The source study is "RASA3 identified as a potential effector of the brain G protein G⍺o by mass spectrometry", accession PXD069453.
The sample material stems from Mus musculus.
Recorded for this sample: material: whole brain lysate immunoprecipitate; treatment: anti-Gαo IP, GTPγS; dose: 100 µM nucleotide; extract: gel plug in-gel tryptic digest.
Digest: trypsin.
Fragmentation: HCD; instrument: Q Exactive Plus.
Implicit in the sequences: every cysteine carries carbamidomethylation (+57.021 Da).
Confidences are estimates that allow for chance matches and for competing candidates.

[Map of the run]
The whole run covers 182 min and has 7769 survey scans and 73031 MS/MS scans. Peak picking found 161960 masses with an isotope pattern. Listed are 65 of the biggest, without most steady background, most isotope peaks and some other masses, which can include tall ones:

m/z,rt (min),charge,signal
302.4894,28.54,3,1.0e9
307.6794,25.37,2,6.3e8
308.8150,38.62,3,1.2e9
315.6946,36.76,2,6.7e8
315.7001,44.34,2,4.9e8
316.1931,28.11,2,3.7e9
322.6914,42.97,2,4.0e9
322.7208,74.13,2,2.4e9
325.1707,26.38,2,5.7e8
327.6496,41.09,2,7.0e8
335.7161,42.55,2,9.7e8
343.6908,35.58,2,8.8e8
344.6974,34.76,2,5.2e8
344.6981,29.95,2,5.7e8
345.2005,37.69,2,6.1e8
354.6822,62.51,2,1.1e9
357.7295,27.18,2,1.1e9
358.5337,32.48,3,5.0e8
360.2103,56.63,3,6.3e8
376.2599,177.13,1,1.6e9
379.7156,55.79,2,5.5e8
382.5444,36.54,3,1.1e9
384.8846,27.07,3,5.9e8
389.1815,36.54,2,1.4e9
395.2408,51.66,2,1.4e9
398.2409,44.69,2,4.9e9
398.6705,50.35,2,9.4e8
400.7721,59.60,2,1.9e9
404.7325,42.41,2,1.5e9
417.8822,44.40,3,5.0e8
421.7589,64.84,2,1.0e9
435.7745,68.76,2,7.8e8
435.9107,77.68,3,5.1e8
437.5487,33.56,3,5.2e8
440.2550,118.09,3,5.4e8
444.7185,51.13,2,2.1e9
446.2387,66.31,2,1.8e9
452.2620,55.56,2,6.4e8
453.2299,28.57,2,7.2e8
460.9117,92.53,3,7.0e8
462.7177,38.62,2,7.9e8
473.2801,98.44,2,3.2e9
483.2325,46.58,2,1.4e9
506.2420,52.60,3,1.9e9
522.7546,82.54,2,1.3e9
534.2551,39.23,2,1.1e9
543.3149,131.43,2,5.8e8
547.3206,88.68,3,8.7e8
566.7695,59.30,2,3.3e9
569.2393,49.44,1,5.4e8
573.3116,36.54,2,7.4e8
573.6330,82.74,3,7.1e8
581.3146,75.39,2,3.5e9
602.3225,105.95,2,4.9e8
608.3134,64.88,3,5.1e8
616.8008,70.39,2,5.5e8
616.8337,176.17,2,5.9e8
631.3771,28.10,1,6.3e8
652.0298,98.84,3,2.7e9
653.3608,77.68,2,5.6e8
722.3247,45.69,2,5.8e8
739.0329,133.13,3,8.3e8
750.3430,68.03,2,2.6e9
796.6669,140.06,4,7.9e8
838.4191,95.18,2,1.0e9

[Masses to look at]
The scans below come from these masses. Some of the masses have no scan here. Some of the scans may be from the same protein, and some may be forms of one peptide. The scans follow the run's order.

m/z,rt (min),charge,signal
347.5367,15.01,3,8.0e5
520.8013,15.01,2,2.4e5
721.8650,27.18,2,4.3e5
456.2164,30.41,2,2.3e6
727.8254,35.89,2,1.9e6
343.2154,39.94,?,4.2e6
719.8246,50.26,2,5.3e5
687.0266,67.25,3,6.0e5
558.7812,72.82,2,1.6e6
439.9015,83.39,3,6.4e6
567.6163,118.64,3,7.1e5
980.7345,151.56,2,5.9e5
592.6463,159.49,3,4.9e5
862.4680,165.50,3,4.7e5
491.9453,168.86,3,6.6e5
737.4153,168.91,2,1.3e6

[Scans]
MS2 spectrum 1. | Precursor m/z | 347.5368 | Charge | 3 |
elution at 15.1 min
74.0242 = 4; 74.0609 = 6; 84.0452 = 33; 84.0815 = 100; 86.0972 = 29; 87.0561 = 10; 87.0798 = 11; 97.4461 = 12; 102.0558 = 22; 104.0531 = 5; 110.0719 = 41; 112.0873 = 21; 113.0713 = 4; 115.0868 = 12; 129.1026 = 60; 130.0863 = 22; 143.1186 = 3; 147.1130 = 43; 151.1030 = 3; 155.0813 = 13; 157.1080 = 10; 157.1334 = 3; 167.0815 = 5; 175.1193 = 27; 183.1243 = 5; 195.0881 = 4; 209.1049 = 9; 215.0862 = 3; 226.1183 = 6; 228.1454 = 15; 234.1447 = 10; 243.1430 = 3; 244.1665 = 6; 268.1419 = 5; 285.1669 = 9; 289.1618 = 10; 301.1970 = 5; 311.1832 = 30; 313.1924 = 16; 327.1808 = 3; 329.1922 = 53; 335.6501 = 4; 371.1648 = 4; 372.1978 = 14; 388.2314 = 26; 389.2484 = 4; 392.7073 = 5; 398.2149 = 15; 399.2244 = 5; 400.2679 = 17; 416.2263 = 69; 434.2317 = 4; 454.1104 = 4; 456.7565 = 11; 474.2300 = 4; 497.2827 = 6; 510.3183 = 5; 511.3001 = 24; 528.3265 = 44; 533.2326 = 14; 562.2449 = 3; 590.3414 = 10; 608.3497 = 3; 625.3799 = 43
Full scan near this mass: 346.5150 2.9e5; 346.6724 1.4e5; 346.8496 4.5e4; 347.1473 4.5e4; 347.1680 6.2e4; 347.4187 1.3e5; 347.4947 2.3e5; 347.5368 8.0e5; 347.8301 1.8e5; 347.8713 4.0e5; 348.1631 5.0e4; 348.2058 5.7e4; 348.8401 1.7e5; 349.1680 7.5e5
Assignment: RATSPQRPK - very high, 99%
From: Myelin-associated oligodendrocyte basic protein (Mobp, Q9D2P8)
Fragment annotation:
74.0242 = 4 (n/a); 74.0609 = 6 (y1²⁺); 84.0452 = 33 (Q-NH3 immonium); 84.0815 = 100 (K-NH3 immonium); 86.0972 = 29 (n/a); 87.0561 = 10 (n/a); 87.0798 = 11 (n/a); 97.4461 = 12 (n/a); 102.0558 = 22 (n/a); 104.0531 = 5 (n/a); 110.0719 = 41 (n/a); 112.0873 = 21 (R-NH3 immonium); 113.0713 = 4 (n/a); 115.0868 = 12 (n/a); 129.1026 = 60 (y1-H2O); 130.0863 = 22 (y1-NH3); 143.1186 = 3 (n/a); 147.1130 = 43 (y1); 151.1030 = 3 (n/a); 155.0813 = 13 (n/a); 157.1080 = 10 (n/a); 157.1334 = 3 (n/a); 167.0815 = 5 (n/a); 175.1193 = 27 (n/a); 183.1243 = 5 (n/a); 195.0881 = 4 (n/a); 209.1049 = 9 (n/a); 215.0862 = 3 (n/a); 226.1183 = 6 (int. PQ); 228.1454 = 15 (b2); 234.1447 = 10 (n/a); 243.1430 = 3 (n/a); 244.1665 = 6 (y2); 268.1419 = 5 (n/a); 285.1669 = 9 (int. QR); 289.1618 = 10 (n/a); 301.1970 = 5 (a3); 311.1832 = 30 (b3-H2O); 313.1924 = 16 (y5²⁺); 327.1808 = 3 (n/a); 329.1922 = 53 (b3); 335.6501 = 4 (n/a); 371.1648 = 4 (n/a); 372.1978 = 14 (n/a); 388.2314 = 26 (a4); 389.2484 = 4 (n/a); 392.7073 = 5 (n/a); 398.2149 = 15 (b4-H2O); 399.2244 = 5 (b7²⁺); 400.2679 = 17 (y3); 416.2263 = 69 (b4); 434.2317 = 4 (n/a); 454.1104 = 4 (n/a); 456.7565 = 11 (n/a); 474.2300 = 4 (n/a); 497.2827 = 6 (n/a); 510.3183 = 5 (y4-H2O); 511.3001 = 24 (y4-NH3); 528.3265 = 44 (y4); 533.2326 = 14 (n/a); 562.2449 = 3 (n/a); 590.3414 = 10 (n/a); 608.3497 = 3 (y5-NH3); 625.3799 = 43 (y5)

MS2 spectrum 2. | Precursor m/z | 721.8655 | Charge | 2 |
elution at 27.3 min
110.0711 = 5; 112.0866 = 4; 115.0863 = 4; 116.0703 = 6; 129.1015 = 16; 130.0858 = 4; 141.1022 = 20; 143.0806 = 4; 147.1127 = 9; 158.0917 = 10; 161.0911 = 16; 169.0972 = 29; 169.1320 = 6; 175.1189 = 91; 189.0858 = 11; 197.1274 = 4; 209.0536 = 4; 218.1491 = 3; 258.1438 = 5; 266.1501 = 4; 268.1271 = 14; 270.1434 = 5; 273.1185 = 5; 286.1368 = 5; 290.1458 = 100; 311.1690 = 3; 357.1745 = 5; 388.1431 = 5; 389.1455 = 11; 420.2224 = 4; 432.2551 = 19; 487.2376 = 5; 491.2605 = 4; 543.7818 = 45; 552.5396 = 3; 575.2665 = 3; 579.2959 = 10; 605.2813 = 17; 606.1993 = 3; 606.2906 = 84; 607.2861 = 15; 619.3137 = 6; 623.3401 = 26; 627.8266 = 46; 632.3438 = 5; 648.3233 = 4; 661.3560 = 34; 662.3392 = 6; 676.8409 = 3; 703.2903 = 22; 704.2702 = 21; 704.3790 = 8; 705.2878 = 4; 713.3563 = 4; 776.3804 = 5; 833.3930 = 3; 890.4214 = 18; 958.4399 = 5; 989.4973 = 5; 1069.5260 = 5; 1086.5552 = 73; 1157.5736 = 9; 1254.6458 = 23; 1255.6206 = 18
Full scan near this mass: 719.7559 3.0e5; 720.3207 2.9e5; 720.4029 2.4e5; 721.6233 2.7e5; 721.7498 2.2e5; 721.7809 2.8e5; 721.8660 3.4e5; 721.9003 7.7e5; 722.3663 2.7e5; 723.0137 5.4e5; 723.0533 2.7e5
Assignment: STPAPVNQTDREK - very high, 99%
From: Neuron navigator 1 (Nav1, Q8CH77)
Fragment annotation:
110.0711 = 5 (n/a); 112.0866 = 4 (R-NH3 immonium); 115.0863 = 4 (n/a); 116.0703 = 6 (n/a); 129.1015 = 16 (y1-H2O); 130.0858 = 4 (y1-NH3); 141.1022 = 20 (n/a); 143.0806 = 4 (n/a); 147.1127 = 9 (y1); 158.0917 = 10 (n/a); 161.0911 = 16 (a2); 169.0972 = 29 (n/a); 169.1320 = 6 (n/a); 175.1189 = 91 (n/a); 189.0858 = 11 (b2); 197.1274 = 4 (n/a); 209.0536 = 4 (n/a); 218.1491 = 3 (n/a); 258.1438 = 5 (a3); 266.1501 = 4 (int. PAP); 268.1271 = 14 (b3-H2O); 270.1434 = 5 (int. TPA); 273.1185 = 5 (n/a); 286.1368 = 5 (b3); 290.1458 = 100 (n/a); 311.1690 = 3 (int. PVN); 357.1745 = 5 (b4); 388.1431 = 5 (n/a); 389.1455 = 11 (n/a); 420.2224 = 4 (n/a); 432.2551 = 19 (y3); 487.2376 = 5 (n/a); 491.2605 = 4 (n/a); 543.7818 = 45 (y9²⁺); 552.5396 = 3 (n/a); 575.2665 = 3 (n/a); 579.2959 = 10 (y10²⁺); 605.2813 = 17 (n/a); 606.1993 = 3 (n/a); 606.2906 = 84 (n/a); 607.2861 = 15 (n/a); 619.3137 = 6 (y11-NH3²⁺); 623.3401 = 26 (n/a); 627.8266 = 46 (y11²⁺); 632.3438 = 5 (n/a); 648.3233 = 4 (y5); 661.3560 = 34 (n/a); 662.3392 = 6 (n/a); 676.8409 = 3 (n/a); 703.2903 = 22 (n/a); 704.2702 = 21 (n/a); 704.3790 = 8 (n/a); 705.2878 = 4 (n/a); 713.3563 = 4 (precursor-NH3²⁺); 776.3804 = 5 (y6); 833.3930 = 3 (n/a); 890.4214 = 18 (y7); 958.4399 = 5 (n/a); 989.4973 = 5 (y8); 1069.5260 = 5 (y9-NH3); 1086.5552 = 73 (y9); 1157.5736 = 9 (y10); 1254.6458 = 23 (y11); 1255.6206 = 18 (n/a)

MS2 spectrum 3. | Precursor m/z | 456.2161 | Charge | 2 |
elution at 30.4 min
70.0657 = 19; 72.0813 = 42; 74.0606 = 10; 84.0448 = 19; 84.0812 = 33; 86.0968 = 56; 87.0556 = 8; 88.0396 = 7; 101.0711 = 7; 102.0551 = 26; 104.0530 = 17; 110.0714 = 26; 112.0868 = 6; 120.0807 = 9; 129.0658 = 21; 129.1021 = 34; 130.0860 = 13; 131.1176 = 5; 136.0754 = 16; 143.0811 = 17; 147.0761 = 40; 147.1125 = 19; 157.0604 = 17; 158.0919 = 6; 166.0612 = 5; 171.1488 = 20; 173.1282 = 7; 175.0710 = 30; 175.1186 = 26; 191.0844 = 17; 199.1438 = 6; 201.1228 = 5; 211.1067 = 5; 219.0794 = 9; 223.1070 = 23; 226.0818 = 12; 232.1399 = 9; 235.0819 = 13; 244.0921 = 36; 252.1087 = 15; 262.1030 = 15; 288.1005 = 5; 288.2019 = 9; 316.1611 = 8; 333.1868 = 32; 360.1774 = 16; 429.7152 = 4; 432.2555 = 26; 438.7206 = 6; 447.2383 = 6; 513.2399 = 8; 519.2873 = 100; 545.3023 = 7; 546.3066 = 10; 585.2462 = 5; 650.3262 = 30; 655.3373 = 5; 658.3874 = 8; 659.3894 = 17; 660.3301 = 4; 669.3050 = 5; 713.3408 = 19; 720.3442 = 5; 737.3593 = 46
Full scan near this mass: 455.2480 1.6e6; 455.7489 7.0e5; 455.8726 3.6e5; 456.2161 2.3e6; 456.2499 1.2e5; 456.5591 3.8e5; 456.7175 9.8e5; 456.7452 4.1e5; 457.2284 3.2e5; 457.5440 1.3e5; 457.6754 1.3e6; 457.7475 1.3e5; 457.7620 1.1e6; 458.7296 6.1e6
Assignment: SSSMSVTGR - very high, 99%
From: Neuron navigator 1 (Nav1, Q8CH77)
Fragment annotation:
70.0657 = 19 (n/a); 72.0813 = 42 (V immonium); 74.0606 = 10 (T immonium); 84.0448 = 19 (n/a); 84.0812 = 33 (n/a); 86.0968 = 56 (n/a); 87.0556 = 8 (n/a); 88.0396 = 7 (n/a); 101.0711 = 7 (n/a); 102.0551 = 26 (n/a); 104.0530 = 17 (M immonium); 110.0714 = 26 (n/a); 112.0868 = 6 (R-NH3 immonium); 120.0807 = 9 (n/a); 129.0658 = 21 (n/a); 129.1021 = 34 (n/a); 130.0860 = 13 (n/a); 131.1176 = 5 (n/a); 136.0754 = 16 (n/a); 143.0811 = 17 (n/a); 147.0761 = 40 (a2); 147.1125 = 19 (n/a); 157.0604 = 17 (b2-H2O); 158.0919 = 6 (y1-NH3); 166.0612 = 5 (n/a); 171.1488 = 20 (n/a); 173.1282 = 7 (int. VT-CO); 175.0710 = 30 (b2); 175.1186 = 26 (y1); 191.0844 = 17 (int. SM-CO); 199.1438 = 6 (n/a); 201.1228 = 5 (int. VT); 211.1067 = 5 (n/a); 219.0794 = 9 (int. SM); 223.1070 = 23 (n/a); 226.0818 = 12 (n/a); 232.1399 = 9 (y2); 235.0819 = 13 (n/a); 244.0921 = 36 (b3-H2O); 252.1087 = 15 (n/a); 262.1030 = 15 (b3); 288.1005 = 5 (n/a); 288.2019 = 9 (n/a); 316.1611 = 8 (y3-NH3); 333.1868 = 32 (y3); 360.1774 = 16 (y7-H2O²⁺); 429.7152 = 4 (n/a); 432.2555 = 26 (y4); 438.7206 = 6 (n/a); 447.2383 = 6 (n/a); 513.2399 = 8 (n/a); 519.2873 = 100 (y5); 545.3023 = 7 (n/a); 546.3066 = 10 (n/a); 585.2462 = 5 (n/a); 650.3262 = 30 (y6); 655.3373 = 5 (n/a); 658.3874 = 8 (n/a); 659.3894 = 17 (n/a); 660.3301 = 4 (n/a); 669.3050 = 5 (n/a); 713.3408 = 19 (n/a); 720.3442 = 5 (n/a); 737.3593 = 46 (y7)

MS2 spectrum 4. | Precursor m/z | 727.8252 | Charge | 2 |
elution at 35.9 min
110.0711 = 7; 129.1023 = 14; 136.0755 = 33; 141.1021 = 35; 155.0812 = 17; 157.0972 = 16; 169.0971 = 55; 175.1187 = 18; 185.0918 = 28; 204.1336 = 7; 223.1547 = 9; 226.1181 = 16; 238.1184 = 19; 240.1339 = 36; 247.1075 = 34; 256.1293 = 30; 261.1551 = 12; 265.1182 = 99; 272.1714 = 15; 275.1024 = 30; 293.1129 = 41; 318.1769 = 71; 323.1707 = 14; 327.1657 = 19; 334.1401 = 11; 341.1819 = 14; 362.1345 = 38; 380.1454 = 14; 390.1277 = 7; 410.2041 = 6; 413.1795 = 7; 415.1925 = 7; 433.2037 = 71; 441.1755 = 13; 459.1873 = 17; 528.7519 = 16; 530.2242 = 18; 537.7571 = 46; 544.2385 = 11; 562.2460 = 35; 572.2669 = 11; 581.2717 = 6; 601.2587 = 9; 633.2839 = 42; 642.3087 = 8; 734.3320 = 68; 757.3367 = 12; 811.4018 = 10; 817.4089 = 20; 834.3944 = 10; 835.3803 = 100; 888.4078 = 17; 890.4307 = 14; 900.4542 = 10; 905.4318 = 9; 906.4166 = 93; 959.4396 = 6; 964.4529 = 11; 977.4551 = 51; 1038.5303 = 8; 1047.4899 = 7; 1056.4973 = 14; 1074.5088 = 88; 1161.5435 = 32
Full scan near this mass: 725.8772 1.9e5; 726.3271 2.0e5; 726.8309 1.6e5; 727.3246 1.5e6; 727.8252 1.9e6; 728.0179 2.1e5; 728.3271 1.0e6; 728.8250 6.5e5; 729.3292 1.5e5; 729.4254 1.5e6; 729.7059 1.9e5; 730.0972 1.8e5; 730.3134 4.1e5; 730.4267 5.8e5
Assignment: ASNAM[+15.9949]M[+15.9949]SNNDLVR - high, 90%
From: Tropomodulin-1 (Tmod1, P49813)
Fragment annotation:
110.0711 = 7 (n/a); 129.1023 = 14 (n/a); 136.0755 = 33 (n/a); 141.1021 = 35 (n/a); 155.0812 = 17 (n/a); 157.0972 = 16 (n/a); 169.0971 = 55 (n/a); 175.1187 = 18 (y1); 185.0918 = 28 (n/a); 204.1336 = 7 (n/a); 223.1547 = 9 (n/a); 226.1181 = 16 (n/a); 238.1184 = 19 (n/a); 240.1339 = 36 (n/a); 247.1075 = 34 (n/a); 256.1293 = 30 (n/a); 261.1551 = 12 (n/a); 265.1182 = 99 (n/a); 272.1714 = 15 (n/a); 275.1024 = 30 (n/a); 293.1129 = 41 (n/a); 318.1769 = 71 (n/a); 323.1707 = 14 (n/a); 327.1657 = 19 (n/a); 334.1401 = 11 (n/a); 341.1819 = 14 (n/a); 362.1345 = 38 (n/a); 380.1454 = 14 (n/a); 390.1277 = 7 (n/a); 410.2041 = 6 (n/a); 413.1795 = 7 (n/a); 415.1925 = 7 (n/a); 433.2037 = 71 (n/a); 441.1755 = 13 (n/a); 459.1873 = 17 (n/a); 528.7519 = 16 (n/a); 530.2242 = 18 (n/a); 537.7571 = 46 (n/a); 544.2385 = 11 (n/a); 562.2460 = 35 (n/a); 572.2669 = 11 (n/a); 581.2717 = 6 (n/a); 601.2587 = 9 (n/a); 633.2839 = 42 (n/a); 642.3087 = 8 (n/a); 734.3320 = 68 (n/a); 757.3367 = 12 (n/a); 811.4018 = 10 (n/a); 817.4089 = 20 (y7); 834.3944 = 10 (n/a); 835.3803 = 100 (n/a); 888.4078 = 17 (n/a); 890.4307 = 14 (n/a); 900.4542 = 10 (y8-CH4SO); 905.4318 = 9 (n/a); 906.4166 = 93 (n/a); 959.4396 = 6 (n/a); 964.4529 = 11 (y8); 977.4551 = 51 (n/a); 1038.5303 = 8 (n/a); 1047.4899 = 7 (y9-CH4SO); 1056.4973 = 14 (n/a); 1074.5088 = 88 (n/a); 1161.5435 = 32 (n/a)

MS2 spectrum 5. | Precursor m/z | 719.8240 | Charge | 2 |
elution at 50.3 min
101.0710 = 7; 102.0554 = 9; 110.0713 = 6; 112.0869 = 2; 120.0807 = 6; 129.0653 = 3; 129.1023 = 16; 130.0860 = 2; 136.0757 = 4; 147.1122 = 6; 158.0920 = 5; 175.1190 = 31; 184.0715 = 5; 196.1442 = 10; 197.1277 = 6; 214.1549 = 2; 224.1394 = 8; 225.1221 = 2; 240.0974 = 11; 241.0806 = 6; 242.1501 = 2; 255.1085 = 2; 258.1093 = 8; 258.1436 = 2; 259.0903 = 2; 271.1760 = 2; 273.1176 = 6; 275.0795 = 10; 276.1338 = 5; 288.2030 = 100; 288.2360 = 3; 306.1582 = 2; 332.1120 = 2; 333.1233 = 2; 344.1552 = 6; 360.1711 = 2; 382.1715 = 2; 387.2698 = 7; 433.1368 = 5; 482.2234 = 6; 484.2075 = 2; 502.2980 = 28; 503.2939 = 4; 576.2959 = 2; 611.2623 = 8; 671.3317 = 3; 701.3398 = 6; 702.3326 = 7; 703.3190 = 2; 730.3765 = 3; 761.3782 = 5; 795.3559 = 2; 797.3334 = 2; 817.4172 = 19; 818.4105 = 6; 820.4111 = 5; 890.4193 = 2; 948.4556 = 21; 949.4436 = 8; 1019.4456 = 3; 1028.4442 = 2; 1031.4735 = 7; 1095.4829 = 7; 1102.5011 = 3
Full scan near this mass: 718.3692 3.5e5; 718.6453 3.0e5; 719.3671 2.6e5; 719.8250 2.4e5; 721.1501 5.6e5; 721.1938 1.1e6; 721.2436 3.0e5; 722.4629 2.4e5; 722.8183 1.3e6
Compared with scan 4, this peptide measures about 16.00 Da lighter. The peaks in common include that scan's y1 and y7. Moved by the same mass: that scan's y8 to 948.4556.
Assignment: ASNAM[+15.9949]MSNNDLVR - very high, 98%
From: Tropomodulin-1 (Tmod1, P49813)
Fragment annotation:
101.0710 = 7 (n/a); 102.0554 = 9 (n/a); 110.0713 = 6 (n/a); 112.0869 = 2 (R-NH3 immonium); 120.0807 = 6 (n/a); 129.0653 = 3 (n/a); 129.1023 = 16 (n/a); 130.0860 = 2 (n/a); 136.0757 = 4 (n/a); 147.1122 = 6 (n/a); 158.0920 = 5 (y1-NH3); 175.1190 = 31 (y1); 184.0715 = 5 (n/a); 196.1442 = 10 (n/a); 197.1277 = 6 (n/a); 214.1549 = 2 (n/a); 224.1394 = 8 (n/a); 225.1221 = 2 (n/a); 240.0974 = 11 (n/a); 241.0806 = 6 (n/a); 242.1501 = 2 (n/a); 255.1085 = 2 (b3-H2O); 258.1093 = 8 (n/a); 258.1436 = 2 (n/a); 259.0903 = 2 (n/a); 271.1760 = 2 (n/a); 273.1176 = 6 (b3); 275.0795 = 10 (n/a); 276.1338 = 5 (n/a); 288.2030 = 100 (n/a); 288.2360 = 3 (n/a); 306.1582 = 2 (n/a); 332.1120 = 2 (n/a); 333.1233 = 2 (int. NAM[+15.9949]); 344.1552 = 6 (b4); 360.1711 = 2 (n/a); 382.1715 = 2 (n/a); 387.2698 = 7 (y3); 433.1368 = 5 (n/a); 482.2234 = 6 (n/a); 484.2075 = 2 (n/a); 502.2980 = 28 (y4); 503.2939 = 4 (n/a); 576.2959 = 2 (n/a); 611.2623 = 8 (n/a); 671.3317 = 3 (n/a); 701.3398 = 6 (n/a); 702.3326 = 7 (n/a); 703.3190 = 2 (n/a); 730.3765 = 3 (y6); 761.3782 = 5 (n/a); 795.3559 = 2 (n/a); 797.3334 = 2 (n/a); 817.4172 = 19 (y7); 818.4105 = 6 (n/a); 820.4111 = 5 (n/a); 890.4193 = 2 (n/a); 948.4556 = 21 (y8); 949.4436 = 8 (n/a); 1019.4456 = 3 (n/a); 1028.4442 = 2 (n/a); 1031.4735 = 7 (n/a); 1095.4829 = 7 (y9); 1102.5011 = 3 (n/a)

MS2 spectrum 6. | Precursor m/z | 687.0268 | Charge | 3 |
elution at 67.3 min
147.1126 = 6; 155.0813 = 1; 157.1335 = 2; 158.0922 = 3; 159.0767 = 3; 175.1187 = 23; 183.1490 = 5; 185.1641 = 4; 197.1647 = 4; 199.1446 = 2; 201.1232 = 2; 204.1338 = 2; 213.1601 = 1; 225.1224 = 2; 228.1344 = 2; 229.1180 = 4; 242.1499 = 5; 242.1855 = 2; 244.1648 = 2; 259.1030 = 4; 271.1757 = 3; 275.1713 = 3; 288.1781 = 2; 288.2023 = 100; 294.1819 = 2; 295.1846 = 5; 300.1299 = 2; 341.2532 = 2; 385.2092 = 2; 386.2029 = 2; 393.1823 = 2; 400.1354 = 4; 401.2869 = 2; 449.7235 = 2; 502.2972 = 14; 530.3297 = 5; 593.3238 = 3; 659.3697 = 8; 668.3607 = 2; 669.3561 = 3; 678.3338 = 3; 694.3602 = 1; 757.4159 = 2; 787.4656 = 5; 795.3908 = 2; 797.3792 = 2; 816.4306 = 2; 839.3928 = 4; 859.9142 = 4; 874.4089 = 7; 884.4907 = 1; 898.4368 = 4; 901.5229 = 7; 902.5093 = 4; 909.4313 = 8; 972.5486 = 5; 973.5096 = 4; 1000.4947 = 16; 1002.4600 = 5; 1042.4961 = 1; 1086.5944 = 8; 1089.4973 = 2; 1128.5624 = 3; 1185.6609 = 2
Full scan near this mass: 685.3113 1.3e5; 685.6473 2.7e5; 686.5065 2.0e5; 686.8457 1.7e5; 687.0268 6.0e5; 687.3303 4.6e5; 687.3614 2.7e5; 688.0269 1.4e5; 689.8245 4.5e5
Assignment: KLVESDSDVNANKEELLR - very high, 99%
From: Neuron navigator 1 (Nav1, Q8CH77)
Fragment annotation:
147.1126 = 6 (n/a); 155.0813 = 1 (n/a); 157.1335 = 2 (n/a); 158.0922 = 3 (y1-NH3); 159.0767 = 3 (n/a); 175.1187 = 23 (y1); 183.1490 = 5 (n/a); 185.1641 = 4 (int. LV-CO); 197.1647 = 4 (n/a); 199.1446 = 2 (n/a); 201.1232 = 2 (int. VE-CO); 204.1338 = 2 (n/a); 213.1601 = 1 (int. LV); 225.1224 = 2 (n/a); 228.1344 = 2 (n/a); 229.1180 = 4 (int. VE); 242.1499 = 5 (n/a); 242.1855 = 2 (b2); 244.1648 = 2 (n/a); 259.1030 = 4 (n/a); 271.1757 = 3 (y2-NH3); 275.1713 = 3 (n/a); 288.1781 = 2 (n/a); 288.2023 = 100 (y2); 294.1819 = 2 (n/a); 295.1846 = 5 (n/a); 300.1299 = 2 (int. NAN); 341.2532 = 2 (b3); 385.2092 = 2 (n/a); 386.2029 = 2 (n/a); 393.1823 = 2 (n/a); 400.1354 = 4 (n/a); 401.2869 = 2 (y3); 449.7235 = 2 (n/a); 502.2972 = 14 (n/a); 530.3297 = 5 (y4); 593.3238 = 3 (y10²⁺); 659.3697 = 8 (y5); 668.3607 = 2 (n/a); 669.3561 = 3 (n/a); 678.3338 = 3 (n/a); 694.3602 = 1 (y12²⁺); 757.4159 = 2 (n/a); 787.4656 = 5 (y6); 795.3908 = 2 (y14²⁺); 797.3792 = 2 (n/a); 816.4306 = 2 (n/a); 839.3928 = 4 (n/a); 859.9142 = 4 (y15²⁺); 874.4089 = 7 (b8); 884.4907 = 1 (y7-NH3); 898.4368 = 4 (n/a); 901.5229 = 7 (n/a); 902.5093 = 4 (n/a); 909.4313 = 8 (n/a); 972.5486 = 5 (y8); 973.5096 = 4 (n/a); 1000.4947 = 16 (n/a); 1002.4600 = 5 (n/a); 1042.4961 = 1 (n/a); 1086.5944 = 8 (y9); 1089.4973 = 2 (n/a); 1128.5624 = 3 (n/a); 1185.6609 = 2 (y10)

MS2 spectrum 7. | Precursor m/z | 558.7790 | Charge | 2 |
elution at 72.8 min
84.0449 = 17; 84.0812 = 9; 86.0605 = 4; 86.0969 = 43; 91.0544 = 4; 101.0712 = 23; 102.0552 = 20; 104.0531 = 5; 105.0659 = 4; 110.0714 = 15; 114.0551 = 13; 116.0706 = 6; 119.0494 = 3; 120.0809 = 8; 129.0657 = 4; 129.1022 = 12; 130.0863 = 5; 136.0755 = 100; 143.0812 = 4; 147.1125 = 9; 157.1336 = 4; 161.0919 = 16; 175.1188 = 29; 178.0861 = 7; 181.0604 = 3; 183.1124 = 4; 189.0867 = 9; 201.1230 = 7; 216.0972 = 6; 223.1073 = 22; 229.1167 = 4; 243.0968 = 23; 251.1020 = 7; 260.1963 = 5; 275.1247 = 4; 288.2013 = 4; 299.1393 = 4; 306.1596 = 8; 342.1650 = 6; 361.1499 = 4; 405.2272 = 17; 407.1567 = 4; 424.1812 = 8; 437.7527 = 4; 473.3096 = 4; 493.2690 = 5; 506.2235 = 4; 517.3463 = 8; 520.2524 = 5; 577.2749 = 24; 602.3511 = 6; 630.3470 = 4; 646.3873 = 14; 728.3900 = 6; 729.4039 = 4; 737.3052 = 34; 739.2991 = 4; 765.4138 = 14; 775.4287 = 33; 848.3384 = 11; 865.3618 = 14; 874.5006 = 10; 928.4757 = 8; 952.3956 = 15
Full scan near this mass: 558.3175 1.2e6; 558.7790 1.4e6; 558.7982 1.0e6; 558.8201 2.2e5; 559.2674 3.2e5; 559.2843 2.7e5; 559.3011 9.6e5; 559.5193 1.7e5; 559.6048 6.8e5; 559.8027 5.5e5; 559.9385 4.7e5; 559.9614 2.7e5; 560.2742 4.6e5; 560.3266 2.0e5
Assignment: TSYYENVIK - high, 90%
From: Tyrosine--tRNA ligase, cytoplasmic (Yars1, Q91WQ3)
Fragment annotation:
84.0449 = 17 (E-H2O immonium); 84.0812 = 9 (K-NH3 immonium); 86.0605 = 4 (n/a); 86.0969 = 43 (L/I immonium); 91.0544 = 4 (n/a); 101.0712 = 23 (n/a); 102.0552 = 20 (E immonium); 104.0531 = 5 (n/a); 105.0659 = 4 (n/a); 110.0714 = 15 (n/a); 114.0551 = 13 (n/a); 116.0706 = 6 (n/a); 119.0494 = 3 (n/a); 120.0809 = 8 (n/a); 129.0657 = 4 (n/a); 129.1022 = 12 (y1-H2O); 130.0863 = 5 (y1-NH3); 136.0755 = 100 (Y immonium); 143.0812 = 4 (n/a); 147.1125 = 9 (y1); 157.1336 = 4 (n/a); 161.0919 = 16 (a2); 175.1188 = 29 (n/a); 178.0861 = 7 (n/a); 181.0604 = 3 (n/a); 183.1124 = 4 (n/a); 189.0867 = 9 (b2); 201.1230 = 7 (n/a); 216.0972 = 6 (n/a); 223.1073 = 22 (n/a); 229.1167 = 4 (n/a); 243.0968 = 23 (n/a); 251.1020 = 7 (n/a); 260.1963 = 5 (y2); 275.1247 = 4 (n/a); 288.2013 = 4 (n/a); 299.1393 = 4 (n/a); 306.1596 = 8 (n/a); 342.1650 = 6 (n/a); 361.1499 = 4 (n/a); 405.2272 = 17 (n/a); 407.1567 = 4 (int. YEN); 424.1812 = 8 (n/a); 437.7527 = 4 (n/a); 473.3096 = 4 (y4); 493.2690 = 5 (n/a); 506.2235 = 4 (int. YENV); 517.3463 = 8 (n/a); 520.2524 = 5 (n/a); 577.2749 = 24 (n/a); 602.3511 = 6 (y5); 630.3470 = 4 (n/a); 646.3873 = 14 (n/a); 728.3900 = 6 (n/a); 729.4039 = 4 (n/a); 737.3052 = 34 (n/a); 739.2991 = 4 (n/a); 765.4138 = 14 (y6); 775.4287 = 33 (n/a); 848.3384 = 11 (n/a); 865.3618 = 14 (n/a); 874.5006 = 10 (n/a); 928.4757 = 8 (y7); 952.3956 = 15 (n/a)

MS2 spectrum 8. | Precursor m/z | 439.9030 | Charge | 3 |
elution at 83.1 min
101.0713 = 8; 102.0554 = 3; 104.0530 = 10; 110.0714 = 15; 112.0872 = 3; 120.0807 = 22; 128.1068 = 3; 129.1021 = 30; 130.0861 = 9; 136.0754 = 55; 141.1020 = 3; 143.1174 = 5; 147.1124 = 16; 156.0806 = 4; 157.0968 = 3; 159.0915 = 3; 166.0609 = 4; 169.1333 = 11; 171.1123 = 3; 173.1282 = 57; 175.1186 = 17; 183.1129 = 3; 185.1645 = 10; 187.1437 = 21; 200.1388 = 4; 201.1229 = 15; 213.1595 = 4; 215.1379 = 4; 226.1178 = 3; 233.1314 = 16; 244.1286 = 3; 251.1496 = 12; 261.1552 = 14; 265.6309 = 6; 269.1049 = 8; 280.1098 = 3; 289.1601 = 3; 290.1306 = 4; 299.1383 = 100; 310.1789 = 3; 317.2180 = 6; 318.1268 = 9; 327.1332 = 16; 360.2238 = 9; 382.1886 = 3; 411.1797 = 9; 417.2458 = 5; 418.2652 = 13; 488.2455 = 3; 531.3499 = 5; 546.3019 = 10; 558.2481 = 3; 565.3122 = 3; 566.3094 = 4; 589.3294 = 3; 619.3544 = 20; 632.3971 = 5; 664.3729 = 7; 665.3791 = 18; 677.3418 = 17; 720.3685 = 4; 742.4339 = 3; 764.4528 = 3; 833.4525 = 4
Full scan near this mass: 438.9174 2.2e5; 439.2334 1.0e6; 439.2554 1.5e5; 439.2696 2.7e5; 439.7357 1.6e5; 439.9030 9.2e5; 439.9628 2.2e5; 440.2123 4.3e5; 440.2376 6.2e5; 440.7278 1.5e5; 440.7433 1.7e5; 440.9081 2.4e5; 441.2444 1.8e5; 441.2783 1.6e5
Assignment: LHCFQTLTGIK - very high, 99%
From: Trafficking protein particle complex subunit 4 (Trappc4, Q9ES56)
Fragment annotation:
101.0713 = 8 (Q immonium); 102.0554 = 3 (n/a); 104.0530 = 10 (n/a); 110.0714 = 15 (H immonium); 112.0872 = 3 (n/a); 120.0807 = 22 (F immonium); 128.1068 = 3 (n/a); 129.1021 = 30 (y1-H2O); 130.0861 = 9 (y1-NH3); 136.0754 = 55 (n/a); 141.1020 = 3 (n/a); 143.1174 = 5 (n/a); 147.1124 = 16 (y1); 156.0806 = 4 (n/a); 157.0968 = 3 (n/a); 159.0915 = 3 (n/a); 166.0609 = 4 (n/a); 169.1333 = 11 (n/a); 171.1123 = 3 (n/a); 173.1282 = 57 (n/a); 175.1186 = 17 (n/a); 183.1129 = 3 (n/a); 185.1645 = 10 (n/a); 187.1437 = 21 (n/a); 200.1388 = 4 (n/a); 201.1229 = 15 (y4-NH3²⁺); 213.1595 = 4 (n/a); 215.1379 = 4 (n/a); 226.1178 = 3 (n/a); 233.1314 = 16 (n/a); 244.1286 = 3 (n/a); 251.1496 = 12 (b2); 261.1552 = 14 (n/a); 265.6309 = 6 (n/a); 269.1049 = 8 (n/a); 280.1098 = 3 (n/a); 289.1601 = 3 (n/a); 290.1306 = 4 (n/a); 299.1383 = 100 (n/a); 310.1789 = 3 (n/a); 317.2180 = 6 (y3); 318.1268 = 9 (n/a); 327.1332 = 16 (n/a); 360.2238 = 9 (n/a); 382.1886 = 3 (n/a); 411.1797 = 9 (b3); 417.2458 = 5 (n/a); 418.2652 = 13 (y4); 488.2455 = 3 (n/a); 531.3499 = 5 (y5); 546.3019 = 10 (n/a); 558.2481 = 3 (b4); 565.3122 = 3 (n/a); 566.3094 = 4 (n/a); 589.3294 = 3 (n/a); 619.3544 = 20 (n/a); 632.3971 = 5 (y6); 664.3729 = 7 (n/a); 665.3791 = 18 (n/a); 677.3418 = 17 (n/a); 720.3685 = 4 (n/a); 742.4339 = 3 (n/a); 764.4528 = 3 (n/a); 833.4525 = 4 (n/a)

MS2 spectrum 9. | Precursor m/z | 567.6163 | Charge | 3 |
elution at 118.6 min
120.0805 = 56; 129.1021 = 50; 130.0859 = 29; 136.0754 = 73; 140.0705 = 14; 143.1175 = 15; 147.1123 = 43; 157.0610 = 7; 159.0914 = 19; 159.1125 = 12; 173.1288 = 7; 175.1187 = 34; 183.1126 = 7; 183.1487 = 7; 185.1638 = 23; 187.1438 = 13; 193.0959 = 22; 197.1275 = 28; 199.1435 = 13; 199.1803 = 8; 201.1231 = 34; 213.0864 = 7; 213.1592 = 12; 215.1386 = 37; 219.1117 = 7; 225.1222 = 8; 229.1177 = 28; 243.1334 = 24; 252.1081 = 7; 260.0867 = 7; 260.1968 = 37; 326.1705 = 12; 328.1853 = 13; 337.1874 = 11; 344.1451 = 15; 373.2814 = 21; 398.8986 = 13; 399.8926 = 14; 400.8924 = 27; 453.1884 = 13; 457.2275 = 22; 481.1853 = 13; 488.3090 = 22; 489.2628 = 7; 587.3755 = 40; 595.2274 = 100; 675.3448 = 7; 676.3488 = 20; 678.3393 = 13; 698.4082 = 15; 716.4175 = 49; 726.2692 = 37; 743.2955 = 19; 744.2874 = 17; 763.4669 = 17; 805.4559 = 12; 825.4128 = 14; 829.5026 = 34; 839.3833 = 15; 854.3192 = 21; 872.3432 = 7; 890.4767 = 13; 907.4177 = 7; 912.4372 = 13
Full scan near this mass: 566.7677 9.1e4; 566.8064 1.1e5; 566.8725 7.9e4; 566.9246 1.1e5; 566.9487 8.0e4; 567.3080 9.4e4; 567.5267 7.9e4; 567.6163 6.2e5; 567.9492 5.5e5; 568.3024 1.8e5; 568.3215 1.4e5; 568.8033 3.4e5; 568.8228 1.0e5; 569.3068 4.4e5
Assignment: ETMHNMQLEVDLLK - very high, 99%
From: Neuron navigator 1 (Nav1, Q8CH77)
Fragment annotation:
120.0805 = 56 (n/a); 129.1021 = 50 (y1-H2O); 130.0859 = 29 (y1-NH3); 136.0754 = 73 (n/a); 140.0705 = 14 (n/a); 143.1175 = 15 (n/a); 147.1123 = 43 (y1); 157.0610 = 7 (n/a); 159.0914 = 19 (n/a); 159.1125 = 12 (n/a); 173.1288 = 7 (n/a); 175.1187 = 34 (n/a); 183.1126 = 7 (n/a); 183.1487 = 7 (n/a); 185.1638 = 23 (n/a); 187.1438 = 13 (y3²⁺); 193.0959 = 22 (n/a); 197.1275 = 28 (n/a); 199.1435 = 13 (n/a); 199.1803 = 8 (n/a); 201.1231 = 34 (n/a); 213.0864 = 7 (b2-H2O); 213.1592 = 12 (n/a); 215.1386 = 37 (n/a); 219.1117 = 7 (n/a); 225.1222 = 8 (n/a); 229.1177 = 28 (n/a); 243.1334 = 24 (n/a); 252.1081 = 7 (n/a); 260.0867 = 7 (n/a); 260.1968 = 37 (y2); 326.1705 = 12 (n/a); 328.1853 = 13 (int. VDL); 337.1874 = 11 (n/a); 344.1451 = 15 (int. EVD); 373.2814 = 21 (y3); 398.8986 = 13 (n/a); 399.8926 = 14 (n/a); 400.8924 = 27 (n/a); 453.1884 = 13 (n/a); 457.2275 = 22 (int. LEVD); 481.1853 = 13 (b4-H2O); 488.3090 = 22 (y4); 489.2628 = 7 (n/a); 587.3755 = 40 (y5); 595.2274 = 100 (b5-H2O); 675.3448 = 7 (n/a); 676.3488 = 20 (n/a); 678.3393 = 13 (n/a); 698.4082 = 15 (y6-H2O); 716.4175 = 49 (y6); 726.2692 = 37 (b6-H2O); 743.2955 = 19 (n/a); 744.2874 = 17 (b6); 763.4669 = 17 (n/a); 805.4559 = 12 (n/a); 825.4128 = 14 (n/a); 829.5026 = 34 (y7); 839.3833 = 15 (n/a); 854.3192 = 21 (b7-H2O); 872.3432 = 7 (b7); 890.4767 = 13 (n/a); 907.4177 = 7 (n/a); 912.4372 = 13 (n/a)

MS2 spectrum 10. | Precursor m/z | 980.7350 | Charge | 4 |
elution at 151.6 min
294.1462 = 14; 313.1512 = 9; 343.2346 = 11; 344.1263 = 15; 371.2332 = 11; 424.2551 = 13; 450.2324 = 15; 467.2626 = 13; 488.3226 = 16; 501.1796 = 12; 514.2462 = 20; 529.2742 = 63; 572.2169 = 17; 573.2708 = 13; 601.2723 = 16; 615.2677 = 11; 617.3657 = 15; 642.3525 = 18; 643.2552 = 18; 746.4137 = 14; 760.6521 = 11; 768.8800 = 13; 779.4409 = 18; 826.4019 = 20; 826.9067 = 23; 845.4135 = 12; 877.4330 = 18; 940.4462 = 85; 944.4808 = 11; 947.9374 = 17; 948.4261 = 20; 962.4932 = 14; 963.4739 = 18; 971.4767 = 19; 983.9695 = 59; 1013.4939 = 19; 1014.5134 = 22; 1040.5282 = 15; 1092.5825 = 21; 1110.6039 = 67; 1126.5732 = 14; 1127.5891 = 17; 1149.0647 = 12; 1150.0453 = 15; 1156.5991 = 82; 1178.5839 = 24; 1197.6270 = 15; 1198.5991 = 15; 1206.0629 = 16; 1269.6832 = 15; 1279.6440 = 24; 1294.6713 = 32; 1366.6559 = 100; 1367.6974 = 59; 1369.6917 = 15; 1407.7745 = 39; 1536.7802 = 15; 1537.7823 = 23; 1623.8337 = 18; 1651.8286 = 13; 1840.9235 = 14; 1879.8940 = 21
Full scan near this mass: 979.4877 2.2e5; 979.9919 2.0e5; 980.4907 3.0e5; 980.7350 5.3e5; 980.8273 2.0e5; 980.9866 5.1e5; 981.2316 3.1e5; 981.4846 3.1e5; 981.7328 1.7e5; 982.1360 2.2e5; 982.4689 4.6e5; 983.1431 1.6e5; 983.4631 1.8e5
Assignment: SLGLALSHPFSPSLTDTDLSPMDGISTCGSKEEVTLR selected as M+1 - high, 90%
From: Neuron navigator 1 (Nav1, Q8CH77)
Fragment annotation:
294.1462 = 14 (n/a); 313.1512 = 9 (n/a); 343.2346 = 11 (a4); 344.1263 = 15 (int. PMD); 371.2332 = 11 (b4); 424.2551 = 13 (b5-H2O); 450.2324 = 15 (n/a); 467.2626 = 13 (n/a); 488.3226 = 16 (y4); 501.1796 = 12 (n/a); 514.2462 = 20 (n/a); 529.2742 = 63 (n/a); 572.2169 = 17 (n/a); 573.2708 = 13 (n/a); 601.2723 = 16 (int. PMDGIS); 615.2677 = 11 (n/a); 617.3657 = 15 (y5); 642.3525 = 18 (n/a); 643.2552 = 18 (n/a); 746.4137 = 14 (y6); 760.6521 = 11 (n/a); 768.8800 = 13 (y14²⁺); 779.4409 = 18 (b8); 826.4019 = 20 (y15²⁺); 826.9067 = 23 (y15²⁺ M+1); 845.4135 = 12 (n/a); 877.4330 = 18 (n/a); 940.4462 = 85 (y17²⁺); 944.4808 = 11 (n/a); 947.9374 = 17 (n/a); 948.4261 = 20 (n/a); 962.4932 = 14 (n/a); 963.4739 = 18 (n/a); 971.4767 = 19 (n/a); 983.9695 = 59 (y18²⁺); 1013.4939 = 19 (n/a); 1014.5134 = 22 (n/a); 1040.5282 = 15 (n/a); 1092.5825 = 21 (b11-H2O); 1110.6039 = 67 (b11); 1126.5732 = 14 (n/a); 1127.5891 = 17 (n/a); 1149.0647 = 12 (n/a); 1150.0453 = 15 (n/a); 1156.5991 = 82 (n/a); 1178.5839 = 24 (y10); 1197.6270 = 15 (n/a); 1198.5991 = 15 (n/a); 1206.0629 = 16 (y22²⁺); 1269.6832 = 15 (n/a); 1279.6440 = 24 (y11); 1294.6713 = 32 (b13); 1366.6559 = 100 (y12); 1367.6974 = 59 (n/a); 1369.6917 = 15 (n/a); 1407.7745 = 39 (b14); 1536.7802 = 15 (y14); 1537.7823 = 23 (y14 M+1); 1623.8337 = 18 (b16); 1651.8286 = 13 (n/a); 1840.9235 = 14 (n/a); 1879.8940 = 21 (y17)

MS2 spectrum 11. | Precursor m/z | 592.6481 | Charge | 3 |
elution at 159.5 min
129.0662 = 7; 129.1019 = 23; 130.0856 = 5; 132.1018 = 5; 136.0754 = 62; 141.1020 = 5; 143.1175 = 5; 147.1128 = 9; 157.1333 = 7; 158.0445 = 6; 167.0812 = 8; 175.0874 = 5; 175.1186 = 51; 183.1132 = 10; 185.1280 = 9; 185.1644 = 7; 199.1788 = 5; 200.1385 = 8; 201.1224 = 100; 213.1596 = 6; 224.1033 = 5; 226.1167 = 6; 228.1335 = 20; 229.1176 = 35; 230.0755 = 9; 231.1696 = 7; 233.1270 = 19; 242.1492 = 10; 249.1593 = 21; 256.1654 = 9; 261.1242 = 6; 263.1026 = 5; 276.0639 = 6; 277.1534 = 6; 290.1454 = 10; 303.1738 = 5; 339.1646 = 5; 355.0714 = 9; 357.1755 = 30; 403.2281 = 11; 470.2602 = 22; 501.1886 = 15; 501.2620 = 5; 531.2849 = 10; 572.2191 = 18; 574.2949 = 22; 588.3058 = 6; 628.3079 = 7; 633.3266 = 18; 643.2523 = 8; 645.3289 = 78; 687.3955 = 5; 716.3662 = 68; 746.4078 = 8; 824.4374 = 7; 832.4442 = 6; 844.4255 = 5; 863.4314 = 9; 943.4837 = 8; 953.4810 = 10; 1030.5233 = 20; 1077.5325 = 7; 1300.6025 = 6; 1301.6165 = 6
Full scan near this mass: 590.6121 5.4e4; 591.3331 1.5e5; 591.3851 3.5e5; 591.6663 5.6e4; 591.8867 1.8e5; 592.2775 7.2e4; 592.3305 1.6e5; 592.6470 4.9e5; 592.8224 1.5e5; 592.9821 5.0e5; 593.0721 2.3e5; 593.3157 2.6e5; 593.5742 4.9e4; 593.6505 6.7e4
Assignment: DLQLYLSNLANQIDR - very high, 99%
From: Neuron navigator 1 (Nav1, Q8CH77)
Fragment annotation:
129.0662 = 7 (n/a); 129.1019 = 23 (n/a); 130.0856 = 5 (n/a); 132.1018 = 5 (n/a); 136.0754 = 62 (Y immonium); 141.1020 = 5 (n/a); 143.1175 = 5 (n/a); 147.1128 = 9 (n/a); 157.1333 = 7 (int. LA-CO); 158.0445 = 6 (n/a); 167.0812 = 8 (n/a); 175.0874 = 5 (n/a); 175.1186 = 51 (y1); 183.1132 = 10 (n/a); 185.1280 = 9 (int. LA); 185.1644 = 7 (n/a); 199.1788 = 5 (n/a); 200.1385 = 8 (int. NL-CO); 201.1224 = 100 (a2); 213.1596 = 6 (n/a); 224.1033 = 5 (n/a); 226.1167 = 6 (n/a); 228.1335 = 20 (int. NL); 229.1176 = 35 (b2); 230.0755 = 9 (n/a); 231.1696 = 7 (n/a); 233.1270 = 19 (n/a); 242.1492 = 10 (int. LQ); 249.1593 = 21 (int. LY-CO); 256.1654 = 9 (n/a); 261.1242 = 6 (n/a); 263.1026 = 5 (n/a); 276.0639 = 6 (n/a); 277.1534 = 6 (int. LY); 290.1454 = 10 (y2); 303.1738 = 5 (n/a); 339.1646 = 5 (b3-H2O); 355.0714 = 9 (n/a); 357.1755 = 30 (b3); 403.2281 = 11 (y3); 470.2602 = 22 (b4); 501.1886 = 15 (n/a); 501.2620 = 5 (n/a); 531.2849 = 10 (y4); 572.2191 = 18 (n/a); 574.2949 = 22 (n/a); 588.3058 = 6 (n/a); 628.3079 = 7 (y5-NH3); 633.3266 = 18 (b5); 643.2523 = 8 (n/a); 645.3289 = 78 (y5); 687.3955 = 5 (n/a); 716.3662 = 68 (y6); 746.4078 = 8 (b6); 824.4374 = 7 (n/a); 832.4442 = 6 (n/a); 844.4255 = 5 (n/a); 863.4314 = 9 (n/a); 943.4837 = 8 (y8); 953.4810 = 10 (n/a); 1030.5233 = 20 (y9); 1077.5325 = 7 (n/a); 1300.6025 = 6 (n/a); 1301.6165 = 6 (n/a)

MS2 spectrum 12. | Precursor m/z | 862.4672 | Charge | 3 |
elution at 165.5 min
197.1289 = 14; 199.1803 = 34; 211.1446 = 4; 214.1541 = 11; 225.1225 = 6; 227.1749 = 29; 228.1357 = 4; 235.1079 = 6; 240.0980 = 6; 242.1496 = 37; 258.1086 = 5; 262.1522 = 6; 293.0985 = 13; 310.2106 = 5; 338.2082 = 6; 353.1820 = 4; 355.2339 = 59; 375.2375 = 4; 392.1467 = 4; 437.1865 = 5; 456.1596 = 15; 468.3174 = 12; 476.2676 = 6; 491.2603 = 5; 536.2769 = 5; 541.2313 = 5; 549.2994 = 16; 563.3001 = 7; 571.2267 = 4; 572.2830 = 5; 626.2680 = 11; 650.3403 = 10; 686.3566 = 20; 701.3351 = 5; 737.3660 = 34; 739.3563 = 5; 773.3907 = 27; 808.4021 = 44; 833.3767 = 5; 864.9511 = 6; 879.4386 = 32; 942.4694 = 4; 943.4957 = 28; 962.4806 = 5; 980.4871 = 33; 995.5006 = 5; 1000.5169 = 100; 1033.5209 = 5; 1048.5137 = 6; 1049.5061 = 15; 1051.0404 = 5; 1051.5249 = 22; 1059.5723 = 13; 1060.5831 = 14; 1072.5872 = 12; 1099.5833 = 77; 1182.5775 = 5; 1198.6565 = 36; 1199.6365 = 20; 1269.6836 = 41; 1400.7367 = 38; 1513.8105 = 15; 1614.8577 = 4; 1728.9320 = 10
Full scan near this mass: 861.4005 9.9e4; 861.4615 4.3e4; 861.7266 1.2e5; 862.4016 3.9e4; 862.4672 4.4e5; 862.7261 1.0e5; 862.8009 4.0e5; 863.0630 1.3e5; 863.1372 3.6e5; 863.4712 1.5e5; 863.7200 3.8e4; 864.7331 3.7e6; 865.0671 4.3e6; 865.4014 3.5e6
Assignment: LLQLQNFNTLMAVVGGLSHSSISR - very high, 99%
From: RAS guanyl-releasing protein 2 (Rasgrp2, Q9QUG9)
Fragment annotation:
197.1289 = 14 (n/a); 199.1803 = 34 (a2); 211.1446 = 4 (n/a); 214.1541 = 11 (int. LQ-CO); 225.1225 = 6 (n/a); 227.1749 = 29 (b2); 228.1357 = 4 (int. GGL); 235.1079 = 6 (n/a); 240.0980 = 6 (n/a); 242.1496 = 37 (int. LQ); 258.1086 = 5 (n/a); 262.1522 = 6 (y2); 293.0985 = 13 (n/a); 310.2106 = 5 (n/a); 338.2082 = 6 (b3-NH3); 353.1820 = 4 (n/a); 355.2339 = 59 (b3); 375.2375 = 4 (y3); 392.1467 = 4 (n/a); 437.1865 = 5 (n/a); 456.1596 = 15 (n/a); 468.3174 = 12 (b4); 476.2676 = 6 (n/a); 491.2603 = 5 (n/a); 536.2769 = 5 (n/a); 541.2313 = 5 (n/a); 549.2994 = 16 (y5); 563.3001 = 7 (n/a); 571.2267 = 4 (n/a); 572.2830 = 5 (n/a); 626.2680 = 11 (n/a); 650.3403 = 10 (n/a); 686.3566 = 20 (y6); 701.3351 = 5 (n/a); 737.3660 = 34 (n/a); 739.3563 = 5 (n/a); 773.3907 = 27 (y7); 808.4021 = 44 (n/a); 833.3767 = 5 (n/a); 864.9511 = 6 (y17²⁺); 879.4386 = 32 (n/a); 942.4694 = 4 (n/a); 943.4957 = 28 (y9); 962.4806 = 5 (n/a); 980.4871 = 33 (n/a); 995.5006 = 5 (y19²⁺); 1000.5169 = 100 (y10); 1033.5209 = 5 (n/a); 1048.5137 = 6 (n/a); 1049.5061 = 15 (n/a); 1051.0404 = 5 (y20-NH3²⁺); 1051.5249 = 22 (n/a); 1059.5723 = 13 (n/a); 1060.5831 = 14 (n/a); 1072.5872 = 12 (b9); 1099.5833 = 77 (y11); 1182.5775 = 5 (n/a); 1198.6565 = 36 (y12); 1199.6365 = 20 (n/a); 1269.6836 = 41 (y13); 1400.7367 = 38 (y14); 1513.8105 = 15 (y15); 1614.8577 = 4 (y16); 1728.9320 = 10 (y17)

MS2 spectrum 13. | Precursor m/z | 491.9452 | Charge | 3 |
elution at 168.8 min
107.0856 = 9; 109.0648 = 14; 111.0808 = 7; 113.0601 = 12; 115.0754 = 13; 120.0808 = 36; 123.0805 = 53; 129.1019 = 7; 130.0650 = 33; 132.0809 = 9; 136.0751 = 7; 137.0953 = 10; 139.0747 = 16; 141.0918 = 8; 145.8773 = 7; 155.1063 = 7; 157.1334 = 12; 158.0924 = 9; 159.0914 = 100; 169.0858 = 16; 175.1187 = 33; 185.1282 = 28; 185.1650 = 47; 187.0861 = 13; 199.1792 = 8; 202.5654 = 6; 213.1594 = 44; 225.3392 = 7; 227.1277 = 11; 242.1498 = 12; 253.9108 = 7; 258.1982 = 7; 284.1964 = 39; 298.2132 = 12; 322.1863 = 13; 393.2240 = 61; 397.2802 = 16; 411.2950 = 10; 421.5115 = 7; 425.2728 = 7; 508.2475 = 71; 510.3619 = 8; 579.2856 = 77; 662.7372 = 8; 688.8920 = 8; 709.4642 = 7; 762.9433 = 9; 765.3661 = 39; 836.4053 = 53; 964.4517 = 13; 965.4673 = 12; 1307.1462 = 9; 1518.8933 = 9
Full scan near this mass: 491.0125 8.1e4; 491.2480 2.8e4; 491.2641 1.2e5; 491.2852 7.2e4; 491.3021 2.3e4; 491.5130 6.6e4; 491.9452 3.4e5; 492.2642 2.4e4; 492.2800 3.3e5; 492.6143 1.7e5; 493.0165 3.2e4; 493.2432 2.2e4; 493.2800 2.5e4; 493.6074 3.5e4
Assignment: VLALIQAWADAFR - very high, 99%
From: TOM1-like protein 2 (Tom1l2, Q5SRX1)
Fragment annotation:
107.0856 = 9 (n/a); 109.0648 = 14 (n/a); 111.0808 = 7 (n/a); 113.0601 = 12 (n/a); 115.0754 = 13 (n/a); 120.0808 = 36 (F immonium); 123.0805 = 53 (n/a); 129.1019 = 7 (n/a); 130.0650 = 33 (n/a); 132.0809 = 9 (n/a); 136.0751 = 7 (n/a); 137.0953 = 10 (n/a); 139.0747 = 16 (n/a); 141.0918 = 8 (n/a); 145.8773 = 7 (n/a); 155.1063 = 7 (n/a); 157.1334 = 12 (int. LA-CO); 158.0924 = 9 (y1-NH3); 159.0914 = 100 (W immonium); 169.0858 = 16 (n/a); 175.1187 = 33 (y1); 185.1282 = 28 (int. LA); 185.1650 = 47 (a2); 187.0861 = 13 (n/a); 199.1792 = 8 (n/a); 202.5654 = 6 (n/a); 213.1594 = 44 (b2); 225.3392 = 7 (n/a); 227.1277 = 11 (n/a); 242.1498 = 12 (int. IQ); 253.9108 = 7 (n/a); 258.1982 = 7 (n/a); 284.1964 = 39 (b3); 298.2132 = 12 (int. LAL); 322.1863 = 13 (y2); 393.2240 = 61 (y3); 397.2802 = 16 (b4); 411.2950 = 10 (int. LALI); 421.5115 = 7 (n/a); 425.2728 = 7 (n/a); 508.2475 = 71 (y4); 510.3619 = 8 (b5); 579.2856 = 77 (y5); 662.7372 = 8 (n/a); 688.8920 = 8 (n/a); 709.4642 = 7 (b7); 762.9433 = 9 (n/a); 765.3661 = 39 (y6); 836.4053 = 53 (y7); 964.4517 = 13 (n/a); 965.4673 = 12 (n/a); 1307.1462 = 9 (n/a); 1518.8933 = 9 (n/a)

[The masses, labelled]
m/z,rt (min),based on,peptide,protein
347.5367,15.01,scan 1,RATSPQRPK,Mobp
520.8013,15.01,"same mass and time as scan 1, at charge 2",RATSPQRPK,Mobp
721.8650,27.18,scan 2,STPAPVNQTDREK,Nav1
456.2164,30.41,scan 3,SSSMSVTGR,Nav1
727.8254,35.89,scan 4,ASNAM[+15.9949]M[+15.9949]SNNDLVR,Tmod1
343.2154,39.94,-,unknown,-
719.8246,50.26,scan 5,ASNAM[+15.9949]MSNNDLVR,Tmod1
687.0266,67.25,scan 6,KLVESDSDVNANKEELLR,Nav1
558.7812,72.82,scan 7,TSYYENVIK,Yars1
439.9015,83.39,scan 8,LHCFQTLTGIK,Trappc4
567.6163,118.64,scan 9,ETMHNMQLEVDLLK,Nav1
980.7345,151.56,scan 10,SLGLALSHPFSPSLTDTDLSPMDGISTCGSKEEVTLR selected as M+1,Nav1
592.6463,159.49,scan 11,DLQLYLSNLANQIDR,Nav1
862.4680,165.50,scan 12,LLQLQNFNTLMAVVGGLSHSSISR,Rasgrp2
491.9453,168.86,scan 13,VLALIQAWADAFR,Tom1l2
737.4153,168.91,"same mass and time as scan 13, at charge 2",VLALIQAWADAFR,Tom1l2

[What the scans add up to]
- Scans 2, 3, 6, 9, 10 and 11: 6 peptides of Neuron navigator 1 (Nav1, Q8CH77). These scans cover residues 682-690, 728-740, 1338-1351, 1384-1420, 1598-1612 and 1695-1712 of its 1875 residues.